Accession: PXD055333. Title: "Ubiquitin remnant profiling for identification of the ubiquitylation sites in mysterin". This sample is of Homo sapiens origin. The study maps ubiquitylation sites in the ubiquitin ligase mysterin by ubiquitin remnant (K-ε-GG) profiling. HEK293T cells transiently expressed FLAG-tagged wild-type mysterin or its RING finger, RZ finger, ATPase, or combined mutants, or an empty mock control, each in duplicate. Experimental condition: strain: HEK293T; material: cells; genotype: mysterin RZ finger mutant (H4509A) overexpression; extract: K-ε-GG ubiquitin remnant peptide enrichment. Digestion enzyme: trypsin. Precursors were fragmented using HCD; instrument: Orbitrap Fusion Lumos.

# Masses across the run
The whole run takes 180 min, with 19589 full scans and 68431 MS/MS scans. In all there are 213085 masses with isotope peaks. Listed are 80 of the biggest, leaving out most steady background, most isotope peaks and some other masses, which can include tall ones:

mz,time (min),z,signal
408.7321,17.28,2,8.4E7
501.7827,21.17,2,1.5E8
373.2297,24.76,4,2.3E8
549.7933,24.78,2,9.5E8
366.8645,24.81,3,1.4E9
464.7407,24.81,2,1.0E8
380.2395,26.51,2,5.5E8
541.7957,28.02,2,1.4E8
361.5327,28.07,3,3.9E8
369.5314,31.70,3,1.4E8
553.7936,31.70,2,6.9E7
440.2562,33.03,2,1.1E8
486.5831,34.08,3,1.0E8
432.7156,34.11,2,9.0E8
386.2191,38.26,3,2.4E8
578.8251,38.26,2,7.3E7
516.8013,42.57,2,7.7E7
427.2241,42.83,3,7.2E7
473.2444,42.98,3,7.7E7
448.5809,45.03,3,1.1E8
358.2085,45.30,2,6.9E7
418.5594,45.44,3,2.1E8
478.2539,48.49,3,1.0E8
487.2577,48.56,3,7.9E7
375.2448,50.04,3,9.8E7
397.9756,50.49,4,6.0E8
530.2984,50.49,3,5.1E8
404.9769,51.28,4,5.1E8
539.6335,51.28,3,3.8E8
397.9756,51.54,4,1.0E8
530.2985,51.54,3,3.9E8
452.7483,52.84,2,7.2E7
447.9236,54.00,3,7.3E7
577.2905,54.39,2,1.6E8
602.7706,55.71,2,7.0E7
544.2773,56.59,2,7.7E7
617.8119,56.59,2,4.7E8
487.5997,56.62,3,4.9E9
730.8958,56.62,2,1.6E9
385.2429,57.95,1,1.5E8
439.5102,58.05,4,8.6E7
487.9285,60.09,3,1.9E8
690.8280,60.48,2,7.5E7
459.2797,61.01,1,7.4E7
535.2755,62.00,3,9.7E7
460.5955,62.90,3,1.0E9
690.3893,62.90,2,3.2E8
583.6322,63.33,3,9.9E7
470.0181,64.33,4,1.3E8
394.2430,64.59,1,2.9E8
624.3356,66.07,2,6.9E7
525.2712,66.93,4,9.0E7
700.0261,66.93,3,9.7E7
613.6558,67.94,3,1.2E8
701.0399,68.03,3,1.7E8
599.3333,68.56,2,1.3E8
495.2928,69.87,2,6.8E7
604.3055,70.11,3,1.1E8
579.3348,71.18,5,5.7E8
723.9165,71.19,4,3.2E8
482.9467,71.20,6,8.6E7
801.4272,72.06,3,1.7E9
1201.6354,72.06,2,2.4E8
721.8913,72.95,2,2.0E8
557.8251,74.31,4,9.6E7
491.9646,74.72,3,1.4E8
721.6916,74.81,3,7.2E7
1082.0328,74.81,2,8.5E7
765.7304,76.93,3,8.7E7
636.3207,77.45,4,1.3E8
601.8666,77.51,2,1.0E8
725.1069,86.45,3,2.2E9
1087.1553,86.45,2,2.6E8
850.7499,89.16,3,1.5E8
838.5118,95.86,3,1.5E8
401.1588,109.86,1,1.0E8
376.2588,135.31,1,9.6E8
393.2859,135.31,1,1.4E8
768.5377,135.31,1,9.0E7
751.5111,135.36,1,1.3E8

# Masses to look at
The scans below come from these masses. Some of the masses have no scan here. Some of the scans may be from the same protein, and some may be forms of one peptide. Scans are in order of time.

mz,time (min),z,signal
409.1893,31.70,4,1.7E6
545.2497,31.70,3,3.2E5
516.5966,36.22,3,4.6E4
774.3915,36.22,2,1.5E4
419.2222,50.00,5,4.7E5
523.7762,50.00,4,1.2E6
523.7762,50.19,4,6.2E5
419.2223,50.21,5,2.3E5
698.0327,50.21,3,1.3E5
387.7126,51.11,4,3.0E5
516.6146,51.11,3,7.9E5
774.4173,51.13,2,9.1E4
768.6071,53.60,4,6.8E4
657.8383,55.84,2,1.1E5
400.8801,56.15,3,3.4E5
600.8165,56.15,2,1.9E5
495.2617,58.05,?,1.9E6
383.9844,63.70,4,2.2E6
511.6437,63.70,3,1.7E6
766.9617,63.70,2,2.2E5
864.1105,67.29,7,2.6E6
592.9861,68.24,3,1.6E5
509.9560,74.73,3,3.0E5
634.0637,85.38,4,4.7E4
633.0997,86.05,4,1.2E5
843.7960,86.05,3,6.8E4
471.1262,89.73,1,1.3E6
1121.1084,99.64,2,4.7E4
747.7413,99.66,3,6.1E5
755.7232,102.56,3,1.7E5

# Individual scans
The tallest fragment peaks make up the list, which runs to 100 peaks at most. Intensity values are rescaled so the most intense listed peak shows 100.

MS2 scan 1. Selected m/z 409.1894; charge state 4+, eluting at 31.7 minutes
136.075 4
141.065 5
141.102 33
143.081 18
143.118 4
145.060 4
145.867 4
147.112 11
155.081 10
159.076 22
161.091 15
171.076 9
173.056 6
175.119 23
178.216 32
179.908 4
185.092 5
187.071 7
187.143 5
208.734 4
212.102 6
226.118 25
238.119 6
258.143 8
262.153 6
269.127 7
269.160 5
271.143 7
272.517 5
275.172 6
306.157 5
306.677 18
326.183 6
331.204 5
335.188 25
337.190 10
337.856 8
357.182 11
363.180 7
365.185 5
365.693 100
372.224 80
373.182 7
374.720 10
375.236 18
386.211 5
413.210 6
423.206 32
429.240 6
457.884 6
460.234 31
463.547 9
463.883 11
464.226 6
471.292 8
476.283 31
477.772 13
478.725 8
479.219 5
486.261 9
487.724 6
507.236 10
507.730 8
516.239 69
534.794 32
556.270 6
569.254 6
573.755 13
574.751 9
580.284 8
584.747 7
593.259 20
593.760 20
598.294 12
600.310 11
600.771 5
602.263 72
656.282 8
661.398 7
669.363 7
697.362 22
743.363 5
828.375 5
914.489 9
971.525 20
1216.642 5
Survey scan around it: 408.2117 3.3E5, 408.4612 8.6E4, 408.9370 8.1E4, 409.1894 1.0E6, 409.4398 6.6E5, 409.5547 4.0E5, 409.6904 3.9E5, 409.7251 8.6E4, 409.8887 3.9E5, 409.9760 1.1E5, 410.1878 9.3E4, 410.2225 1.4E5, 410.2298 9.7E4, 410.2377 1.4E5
Suggested sequence: STK(gg)GDGEDNRPGMR
Confidence: 99%
Source protein: Muskelin (MKLN1, Q9UL63)
Assignments: int. GD-CO = 145.060, int. PG = 155.081, int. GE-CO = 159.076, a2 = 161.091, b2-H2O = 171.076, int. GD = 173.056, y1 = 175.119, int. GE = 187.071, y2 = 306.157, y6-NH3++ = 357.182, y3 = 363.180, y6++ = 365.693, b3-H2O = 413.210, y7++ = 423.206, y4 = 460.234, y8-H2O++ = 478.725, y8-NH3++ = 479.219, y8++ = 487.724, y9-H2O++ = 507.236, y9-NH3++ = 507.730, y9++ = 516.239, y10++ = 573.755, y11-H2O++ = 593.259, y11-H2O++ M+1 = 593.760, y11++ = 602.263, b12-NH3++ = 656.282, y7-NH3 = 828.375

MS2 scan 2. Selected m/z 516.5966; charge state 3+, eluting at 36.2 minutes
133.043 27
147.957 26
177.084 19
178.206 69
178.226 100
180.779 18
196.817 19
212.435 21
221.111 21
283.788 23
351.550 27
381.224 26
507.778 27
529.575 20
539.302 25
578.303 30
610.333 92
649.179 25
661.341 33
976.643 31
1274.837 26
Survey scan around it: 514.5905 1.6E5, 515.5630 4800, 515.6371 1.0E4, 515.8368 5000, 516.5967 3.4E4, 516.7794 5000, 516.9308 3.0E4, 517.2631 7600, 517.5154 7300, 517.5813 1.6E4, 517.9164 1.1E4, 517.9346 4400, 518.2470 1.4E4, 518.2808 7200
Suggested sequence: AHAAQVTC(cam)VAASPHK
Confidence: 90%
Source protein: Methylosome protein WDR77 (WDR77, Q9BQA1)
Assignments: imm. C(cam) = 133.043, y3 = 381.224, y5 = 539.302, b6 = 578.303, y6 = 610.333, b7-H2O = 661.341

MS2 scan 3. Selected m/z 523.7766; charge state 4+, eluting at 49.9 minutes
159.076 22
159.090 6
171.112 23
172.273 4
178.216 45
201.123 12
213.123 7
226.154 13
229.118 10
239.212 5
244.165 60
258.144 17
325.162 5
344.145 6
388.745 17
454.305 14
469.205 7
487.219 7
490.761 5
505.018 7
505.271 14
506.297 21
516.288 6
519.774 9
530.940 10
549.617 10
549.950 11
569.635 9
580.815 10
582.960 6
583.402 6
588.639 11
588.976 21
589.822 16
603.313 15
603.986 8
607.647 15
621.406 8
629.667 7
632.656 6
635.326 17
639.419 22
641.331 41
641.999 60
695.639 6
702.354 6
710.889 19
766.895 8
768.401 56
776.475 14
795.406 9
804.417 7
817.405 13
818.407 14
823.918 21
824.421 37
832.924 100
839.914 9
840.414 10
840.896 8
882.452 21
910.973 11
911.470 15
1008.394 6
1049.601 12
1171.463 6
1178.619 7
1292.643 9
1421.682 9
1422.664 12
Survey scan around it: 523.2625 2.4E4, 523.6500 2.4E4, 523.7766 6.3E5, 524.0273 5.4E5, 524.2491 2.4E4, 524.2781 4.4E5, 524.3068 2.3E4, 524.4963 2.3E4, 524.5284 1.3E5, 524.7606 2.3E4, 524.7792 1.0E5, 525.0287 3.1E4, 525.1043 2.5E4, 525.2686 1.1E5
Suggested sequence: GITGVEDK(gg)ESWHGKPLPK
Confidence: 99%
Source protein: Transketolase (TKT, P29401)
Assignments: int. TG = 159.076, imm. W = 159.090, b2 = 171.112, int. VE-CO = 201.123, y2-H2O = 226.154, int. VE = 229.118, y2 = 244.165, int. TGV = 258.144, int. VED = 344.145, y7++ = 388.745, y4 = 454.305, y9-H2O++ = 516.288, y10-H2O++ = 580.815, y14+++ = 588.639, y14+++ M+1 = 588.976, y10++ = 589.822, y15+++ = 607.647, y6 = 639.419, y16+++ = 641.331, y11++ = 710.889, y12++ = 768.401, y7 = 776.475, y13-H2O++ = 823.918, y13-NH3++ = 824.421, y13++ = 832.924, y14++ = 882.452, y15++ = 910.973, y15++ M+1 = 911.470, y9 = 1049.601, y10 = 1178.619

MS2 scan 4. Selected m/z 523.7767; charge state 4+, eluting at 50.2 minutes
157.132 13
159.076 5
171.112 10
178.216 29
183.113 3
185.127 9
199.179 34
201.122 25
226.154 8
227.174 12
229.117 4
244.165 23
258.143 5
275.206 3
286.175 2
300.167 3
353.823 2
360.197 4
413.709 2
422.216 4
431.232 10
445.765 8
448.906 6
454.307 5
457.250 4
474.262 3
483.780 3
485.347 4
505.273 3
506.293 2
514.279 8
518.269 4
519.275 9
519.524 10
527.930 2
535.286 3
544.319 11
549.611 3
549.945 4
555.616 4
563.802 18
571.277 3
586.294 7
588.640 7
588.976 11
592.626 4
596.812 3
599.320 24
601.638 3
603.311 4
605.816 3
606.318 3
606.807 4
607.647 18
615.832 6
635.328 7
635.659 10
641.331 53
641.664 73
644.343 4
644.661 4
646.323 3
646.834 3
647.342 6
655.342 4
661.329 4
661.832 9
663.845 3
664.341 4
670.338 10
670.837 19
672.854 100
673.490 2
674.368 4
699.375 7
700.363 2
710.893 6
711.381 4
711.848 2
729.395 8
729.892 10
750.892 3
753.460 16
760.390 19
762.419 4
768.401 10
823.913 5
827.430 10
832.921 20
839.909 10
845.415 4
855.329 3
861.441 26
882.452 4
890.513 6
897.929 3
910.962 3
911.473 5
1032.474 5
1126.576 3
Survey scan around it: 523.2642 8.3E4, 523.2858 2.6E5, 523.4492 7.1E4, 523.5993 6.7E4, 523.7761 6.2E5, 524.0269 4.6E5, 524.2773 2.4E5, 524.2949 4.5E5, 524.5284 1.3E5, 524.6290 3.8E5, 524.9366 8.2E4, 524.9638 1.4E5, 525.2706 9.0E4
The same precursor as scan 3 and at about the same time. A modification may sit on another residue here, which would move the fragments between the two sites. Recurring here: scan 3's y11++, y12++, y13++, y14++, y14+++, y15++, y15+++ and y16+++.
Suggested sequence: GITGVEDKESWHGK(gg)PLPK
Confidence: 99%
Source protein: Transketolase (TKT, P29401)
Assignments: b2 = 171.112, y2-H2O = 226.154, y2 = 244.165, int. TGV = 258.143, y7++ = 445.765, y4 = 454.307, y11+++ = 474.262, prec-H2O++++ = 519.275, prec-NH3++++ = 519.524, y13+++ = 555.616, y14+++ = 588.640, y14+++ M+1 = 588.976, y15+++ = 607.647, y16+++ = 641.331, y16+++ M+1 = 641.664, y10++ = 646.834, y11++ = 710.893, y6 = 753.460, y12++ = 768.401, y13-H2O++ = 823.913, y13++ = 832.921, y14++ = 882.452, y7 = 890.513, y15++ = 910.962

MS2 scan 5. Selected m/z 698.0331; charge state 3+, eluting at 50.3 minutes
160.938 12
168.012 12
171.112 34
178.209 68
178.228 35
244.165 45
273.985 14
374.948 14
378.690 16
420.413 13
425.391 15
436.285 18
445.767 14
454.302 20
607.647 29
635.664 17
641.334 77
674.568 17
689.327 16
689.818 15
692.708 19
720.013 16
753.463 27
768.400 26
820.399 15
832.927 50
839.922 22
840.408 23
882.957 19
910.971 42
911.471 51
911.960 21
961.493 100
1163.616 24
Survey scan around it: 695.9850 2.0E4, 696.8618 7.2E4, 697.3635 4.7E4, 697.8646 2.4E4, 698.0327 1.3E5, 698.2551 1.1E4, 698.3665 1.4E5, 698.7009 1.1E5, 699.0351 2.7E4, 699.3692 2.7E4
Same neutral mass as scan 3, at another charge and at about the same time. A modification may sit on another residue here, which would move the fragments between the two sites. Shared peaks include scan 3's b2, y2, y4, y12++, y13++, y15++, y15+++ and y16+++.
Suggested sequence: GITGVEDKESWHGK(gg)PLPK
Confidence: 99%
Source protein: Transketolase (TKT, P29401)
Assignments: b2 = 171.112, y2 = 244.165, y7++ = 445.767, y4 = 454.302, y15+++ = 607.647, y16+++ = 641.334, b13-H2O++ = 689.818, y6 = 753.463, y12++ = 768.400, y13++ = 832.927, y15++ = 910.971, y15++ M+1 = 911.471, y16++ = 961.493, y9 = 1163.616

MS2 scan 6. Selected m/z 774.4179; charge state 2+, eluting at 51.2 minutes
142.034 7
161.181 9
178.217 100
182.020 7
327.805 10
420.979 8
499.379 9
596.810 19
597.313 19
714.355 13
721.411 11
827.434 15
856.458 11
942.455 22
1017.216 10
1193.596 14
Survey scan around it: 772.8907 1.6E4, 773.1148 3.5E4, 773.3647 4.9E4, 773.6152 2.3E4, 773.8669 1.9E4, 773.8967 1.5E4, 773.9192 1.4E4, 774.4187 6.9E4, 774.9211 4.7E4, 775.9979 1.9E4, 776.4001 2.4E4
Suggested sequence: K(gg)IHIDLPNEQAR
Confidence: 90%
Source protein: 26S proteasome regulatory subunit 10B (PSMC6, P62333)
Assignments: y10++ = 596.810, y10++ M+1 = 597.313, y6 = 714.355, b5 = 721.411, y7 = 827.434, y8 = 942.455

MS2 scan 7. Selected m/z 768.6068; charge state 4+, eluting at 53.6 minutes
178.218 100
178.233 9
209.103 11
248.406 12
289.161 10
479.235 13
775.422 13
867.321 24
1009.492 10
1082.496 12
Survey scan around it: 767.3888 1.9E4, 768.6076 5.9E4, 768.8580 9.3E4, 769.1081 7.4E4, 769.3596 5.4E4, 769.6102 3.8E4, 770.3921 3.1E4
Suggested sequence: AHAAQVTC(cam)VAASPHK(gg)DSVFLSC(cam)SEDNR
Confidence: 60%
Source protein: Methylosome protein WDR77 (WDR77, Q9BQA1), if the peptide is right
Assignments: b2 = 209.103, y2 = 289.161, b5 = 479.235, y7 = 867.321, b10 = 1009.492

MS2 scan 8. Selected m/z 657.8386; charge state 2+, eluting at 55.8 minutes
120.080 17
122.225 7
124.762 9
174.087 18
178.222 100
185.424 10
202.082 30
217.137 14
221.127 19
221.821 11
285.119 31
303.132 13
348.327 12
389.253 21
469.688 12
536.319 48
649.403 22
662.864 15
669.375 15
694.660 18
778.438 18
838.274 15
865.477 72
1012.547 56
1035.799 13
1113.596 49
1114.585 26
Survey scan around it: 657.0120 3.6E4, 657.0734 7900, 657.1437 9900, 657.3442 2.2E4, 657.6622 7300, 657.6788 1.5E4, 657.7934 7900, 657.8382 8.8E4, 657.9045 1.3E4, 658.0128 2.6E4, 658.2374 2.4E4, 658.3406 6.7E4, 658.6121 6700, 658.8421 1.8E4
Suggested sequence: NSTFSEIFK(gg)K
Confidence: 60%
Other possibilities: NSTFSEIFKK(gg), probability 35%
Source protein: Transketolase (TKT, P29401)
Assignments for the leading candidate: imm. F = 120.080, a2 = 174.087, b2 = 202.082, b3-H2O = 285.119, b3 = 303.132, y2 = 389.253, y3 = 536.319, y4 = 649.403, y5 = 778.438, y6 = 865.477, y7 = 1012.547, y8 = 1113.596

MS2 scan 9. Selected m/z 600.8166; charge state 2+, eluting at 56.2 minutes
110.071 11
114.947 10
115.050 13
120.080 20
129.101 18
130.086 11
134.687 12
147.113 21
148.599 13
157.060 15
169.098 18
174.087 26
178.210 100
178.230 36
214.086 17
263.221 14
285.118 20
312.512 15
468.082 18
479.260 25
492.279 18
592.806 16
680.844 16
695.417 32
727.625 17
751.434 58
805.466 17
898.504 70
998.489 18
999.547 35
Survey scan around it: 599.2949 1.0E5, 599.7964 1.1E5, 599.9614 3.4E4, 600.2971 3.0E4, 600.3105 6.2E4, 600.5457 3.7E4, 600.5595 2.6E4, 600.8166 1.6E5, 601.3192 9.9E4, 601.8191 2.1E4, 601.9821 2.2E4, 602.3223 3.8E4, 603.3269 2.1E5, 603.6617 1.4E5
Suggested sequence: NSTFSEIFKK
Confidence: 90%
Source protein: Transketolase (TKT, P29401)
Assignments: imm. F = 120.080, y1-H2O = 129.101, y1-NH3 = 130.086, y1 = 147.113, a2 = 174.087, b3-H2O = 285.118, y6 = 751.434, y7 = 898.504, y8 = 999.547

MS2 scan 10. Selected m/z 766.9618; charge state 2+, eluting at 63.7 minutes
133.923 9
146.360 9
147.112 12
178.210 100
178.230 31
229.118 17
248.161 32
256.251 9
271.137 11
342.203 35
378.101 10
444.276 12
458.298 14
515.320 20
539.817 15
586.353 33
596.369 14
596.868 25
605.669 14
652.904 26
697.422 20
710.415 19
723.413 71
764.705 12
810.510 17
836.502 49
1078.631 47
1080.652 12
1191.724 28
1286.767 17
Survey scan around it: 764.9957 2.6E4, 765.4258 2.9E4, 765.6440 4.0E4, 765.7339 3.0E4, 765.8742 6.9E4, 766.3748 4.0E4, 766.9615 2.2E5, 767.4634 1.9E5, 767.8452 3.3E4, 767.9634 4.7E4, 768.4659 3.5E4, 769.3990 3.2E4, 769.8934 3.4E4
Suggested sequence: LDILK(gg)IHAGPITK
Confidence: 99%
Source protein: 26S proteasome regulatory subunit 10B (PSMC6, P62333)
Assignments: y1 = 147.112, b2 = 229.118, y2 = 248.161, b3 = 342.203, y4 = 458.298, y5 = 515.320, y9++ = 539.817, y6 = 586.353, y10++ = 596.369, y11++ = 652.904, b5 = 697.422, y12++ = 710.415, y7 = 723.413, b6 = 810.510, y8 = 836.502, y9 = 1078.631, y10 = 1191.724

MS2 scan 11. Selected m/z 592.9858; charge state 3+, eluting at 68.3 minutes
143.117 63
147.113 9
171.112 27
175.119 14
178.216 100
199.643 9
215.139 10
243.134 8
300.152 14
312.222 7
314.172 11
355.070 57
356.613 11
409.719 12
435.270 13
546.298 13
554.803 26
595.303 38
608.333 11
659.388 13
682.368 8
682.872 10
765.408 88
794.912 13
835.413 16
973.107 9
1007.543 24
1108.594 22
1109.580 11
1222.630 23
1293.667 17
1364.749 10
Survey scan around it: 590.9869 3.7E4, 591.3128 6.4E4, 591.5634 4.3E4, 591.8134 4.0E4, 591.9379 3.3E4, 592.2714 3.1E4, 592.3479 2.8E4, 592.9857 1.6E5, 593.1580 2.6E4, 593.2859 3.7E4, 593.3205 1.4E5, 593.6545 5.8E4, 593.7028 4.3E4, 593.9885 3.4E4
Suggested sequence: AVELAANTK(gg)GIC(cam)FIR
Confidence: 99%
Source protein: Transketolase (TKT, P29401)
Assignments: a2 = 143.117, b2 = 171.112, y1 = 175.119, int. EL-CO = 215.139, int. EL = 243.134, b3 = 300.152, int. ELA = 314.172, y3 = 435.270, y8++ = 554.803, y4 = 595.303, y6 = 765.408, y13-H2O++ = 794.912, y7 = 1007.543, y8 = 1108.594, y9 = 1222.630, y10 = 1293.667

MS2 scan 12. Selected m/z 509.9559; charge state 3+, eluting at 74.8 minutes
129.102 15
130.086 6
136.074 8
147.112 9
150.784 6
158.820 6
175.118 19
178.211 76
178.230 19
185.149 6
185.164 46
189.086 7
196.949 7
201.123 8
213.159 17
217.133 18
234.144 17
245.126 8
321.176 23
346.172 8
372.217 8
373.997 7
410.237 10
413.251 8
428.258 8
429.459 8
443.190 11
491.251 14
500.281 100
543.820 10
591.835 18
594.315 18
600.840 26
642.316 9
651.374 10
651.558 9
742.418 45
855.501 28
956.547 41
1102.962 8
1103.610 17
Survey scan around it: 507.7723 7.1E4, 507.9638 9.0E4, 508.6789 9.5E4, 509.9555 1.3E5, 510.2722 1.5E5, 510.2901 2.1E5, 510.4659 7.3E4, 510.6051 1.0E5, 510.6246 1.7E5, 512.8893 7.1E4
Suggested sequence: VLDPFTIK(gg)PLDR
Confidence: 99%
Source protein: Transketolase (TKT, P29401)
Assignments: y1 = 175.118, a2 = 185.164, b2 = 213.159, int. PF-CO = 217.133, int. PF = 245.126, int. PFT = 346.172, y6++ = 428.258, y4 = 500.281, y9-H2O++ = 591.835, y9++ = 600.840, y5 = 742.418, y6 = 855.501, y7 = 956.547, y8 = 1103.610

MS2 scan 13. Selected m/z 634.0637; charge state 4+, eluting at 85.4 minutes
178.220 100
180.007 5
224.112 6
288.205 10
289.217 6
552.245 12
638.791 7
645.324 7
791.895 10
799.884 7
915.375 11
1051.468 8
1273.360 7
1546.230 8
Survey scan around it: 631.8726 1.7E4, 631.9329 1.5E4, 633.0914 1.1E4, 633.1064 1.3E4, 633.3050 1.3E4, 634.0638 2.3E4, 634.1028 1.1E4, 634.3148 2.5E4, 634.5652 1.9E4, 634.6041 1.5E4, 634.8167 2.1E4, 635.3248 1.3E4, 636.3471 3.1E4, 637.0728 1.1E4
Suggested sequence: HGEIDYEAIVK(gg)LSDGFNGADLR
Confidence: 60%
Source protein: 26S proteasome regulatory subunit 10B (PSMC6, P62333), if the peptide is right
Assignments: y2 = 288.205, b5 = 552.245, y6 = 645.324, b8 = 915.375, y10 = 1051.468

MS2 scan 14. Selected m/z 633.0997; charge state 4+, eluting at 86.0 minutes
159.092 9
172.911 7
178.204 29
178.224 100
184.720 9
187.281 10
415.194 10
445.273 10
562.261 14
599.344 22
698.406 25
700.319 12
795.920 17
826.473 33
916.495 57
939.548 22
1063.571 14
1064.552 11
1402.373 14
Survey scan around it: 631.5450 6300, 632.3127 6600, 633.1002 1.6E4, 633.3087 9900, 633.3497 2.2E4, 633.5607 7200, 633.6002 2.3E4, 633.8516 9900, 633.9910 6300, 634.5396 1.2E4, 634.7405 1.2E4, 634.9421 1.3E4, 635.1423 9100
Suggested sequence: KLEEVVQILGDK(gg)FPC(cam)TLVAQK
Confidence: 90%
Source protein: Inosine triphosphate pyrophosphatase (ITPA, Q9BY32)
Assignments: int. GDK(gg) = 415.194, y4 = 445.273, int. GDK(gg)F = 562.261, b5 = 599.344, b6 = 698.406, y13++ = 795.920, b7 = 826.473, y8 = 916.495, b8 = 939.548, y9 = 1063.571

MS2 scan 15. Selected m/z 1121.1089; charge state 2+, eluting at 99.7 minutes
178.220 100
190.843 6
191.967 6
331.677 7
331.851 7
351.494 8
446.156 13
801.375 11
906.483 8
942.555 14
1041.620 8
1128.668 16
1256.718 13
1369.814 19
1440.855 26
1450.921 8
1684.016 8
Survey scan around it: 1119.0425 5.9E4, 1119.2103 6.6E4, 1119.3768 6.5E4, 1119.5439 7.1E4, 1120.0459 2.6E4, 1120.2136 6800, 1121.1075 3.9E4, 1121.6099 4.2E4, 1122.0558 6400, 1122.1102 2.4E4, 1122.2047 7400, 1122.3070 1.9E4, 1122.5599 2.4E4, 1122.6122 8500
Suggested sequence: SENDLK(gg)ALQSVGQIVGEVLK
Confidence: 90%
Source protein: 26S proteasome regulatory subunit 10B (PSMC6, P62333)
Assignments: b4 = 446.156, b6 = 801.375, y9 = 942.555, y10 = 1041.620, y11 = 1128.668, y12 = 1256.718, y13 = 1369.814, y14 = 1440.855

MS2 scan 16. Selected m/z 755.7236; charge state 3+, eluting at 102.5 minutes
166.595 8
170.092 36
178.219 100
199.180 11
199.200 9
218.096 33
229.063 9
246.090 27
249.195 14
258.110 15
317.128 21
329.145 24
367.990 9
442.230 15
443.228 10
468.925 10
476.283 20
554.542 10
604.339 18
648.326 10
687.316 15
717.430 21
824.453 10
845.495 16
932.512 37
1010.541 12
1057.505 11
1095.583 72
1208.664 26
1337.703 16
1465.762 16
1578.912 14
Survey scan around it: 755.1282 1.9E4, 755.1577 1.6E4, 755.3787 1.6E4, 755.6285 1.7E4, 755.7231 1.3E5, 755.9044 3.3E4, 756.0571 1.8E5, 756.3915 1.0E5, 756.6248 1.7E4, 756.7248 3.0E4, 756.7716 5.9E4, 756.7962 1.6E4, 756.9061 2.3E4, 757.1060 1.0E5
Suggested sequence: NMAEQIIQEIYSQIQSK(gg)K
Confidence: 98%
Source protein: Transketolase (TKT, P29401)
Assignments: a2 = 218.096, b2-NH3 = 229.063, b2 = 246.090, int. EQ = 258.110, b3 = 317.128, int. AEQ = 329.145, int. AEQI = 442.230, y3 = 476.283, y4 = 604.339, b6 = 687.316, y5 = 717.430, y6 = 845.495, y7 = 932.512, y16++ = 1010.541, b9 = 1057.505, y8 = 1095.583, y9 = 1208.664, y10 = 1337.703, y11 = 1465.762

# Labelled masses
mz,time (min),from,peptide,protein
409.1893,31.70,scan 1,STK(gg)GDGEDNRPGMR,MKLN1
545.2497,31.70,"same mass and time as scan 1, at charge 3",STK(gg)GDGEDNRPGMR,MKLN1
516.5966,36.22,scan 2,AHAAQVTC(cam)VAASPHK,WDR77
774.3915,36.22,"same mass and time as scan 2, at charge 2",AHAAQVTC(cam)VAASPHK,WDR77
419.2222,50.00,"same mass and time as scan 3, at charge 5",GITGVEDK(gg)ESWHGKPLPK,TKT
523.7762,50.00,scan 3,GITGVEDK(gg)ESWHGKPLPK,TKT
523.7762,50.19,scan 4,GITGVEDKESWHGK(gg)PLPK,TKT
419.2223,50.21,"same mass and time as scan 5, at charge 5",GITGVEDKESWHGK(gg)PLPK,TKT
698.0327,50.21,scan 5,GITGVEDKESWHGK(gg)PLPK,TKT
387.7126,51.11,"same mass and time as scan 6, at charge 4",K(gg)IHIDLPNEQAR,PSMC6
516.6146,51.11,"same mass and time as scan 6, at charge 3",K(gg)IHIDLPNEQAR,PSMC6
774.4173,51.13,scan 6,K(gg)IHIDLPNEQAR,PSMC6
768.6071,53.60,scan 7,AHAAQVTC(cam)VAASPHK(gg)DSVFLSC(cam)SEDNR (uncertain),"WDR77, if the peptide is right"
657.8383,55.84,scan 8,NSTFSEIFK(gg)K (site uncertain),TKT
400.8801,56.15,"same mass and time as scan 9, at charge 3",NSTFSEIFKK,TKT
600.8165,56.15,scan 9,NSTFSEIFKK,TKT
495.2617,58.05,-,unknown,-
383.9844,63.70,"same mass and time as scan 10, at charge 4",LDILK(gg)IHAGPITK,PSMC6
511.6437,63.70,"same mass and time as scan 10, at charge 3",LDILK(gg)IHAGPITK,PSMC6
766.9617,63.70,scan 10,LDILK(gg)IHAGPITK,PSMC6
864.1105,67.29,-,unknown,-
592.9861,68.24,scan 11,AVELAANTK(gg)GIC(cam)FIR,TKT
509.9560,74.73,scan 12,VLDPFTIK(gg)PLDR,TKT
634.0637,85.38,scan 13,HGEIDYEAIVK(gg)LSDGFNGADLR (uncertain),"PSMC6, if the peptide is right"
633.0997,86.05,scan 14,KLEEVVQILGDK(gg)FPC(cam)TLVAQK,ITPA
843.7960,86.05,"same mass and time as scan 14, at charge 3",KLEEVVQILGDK(gg)FPC(cam)TLVAQK,ITPA
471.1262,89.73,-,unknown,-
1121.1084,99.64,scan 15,SENDLK(gg)ALQSVGQIVGEVLK,PSMC6
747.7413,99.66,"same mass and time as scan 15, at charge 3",SENDLK(gg)ALQSVGQIVGEVLK,PSMC6
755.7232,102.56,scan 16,NMAEQIIQEIYSQIQSK(gg)K,TKT

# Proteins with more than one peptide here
- Scans 3, 4, 5, 8, 9, 11, 12 and 16: 5 peptides of Transketolase (TKT, P29401). These scans cover residues 247-282, 344-353, 457-471 and 531-542 of its 623 residues.
- Scans 6, 10 and 15: 3 peptides of 26S proteasome regulatory subunit 10B (PSMC6, P62333). These scans cover residues 43-62 and 298-322 of its 389 residues. Scan 13 may belong here too.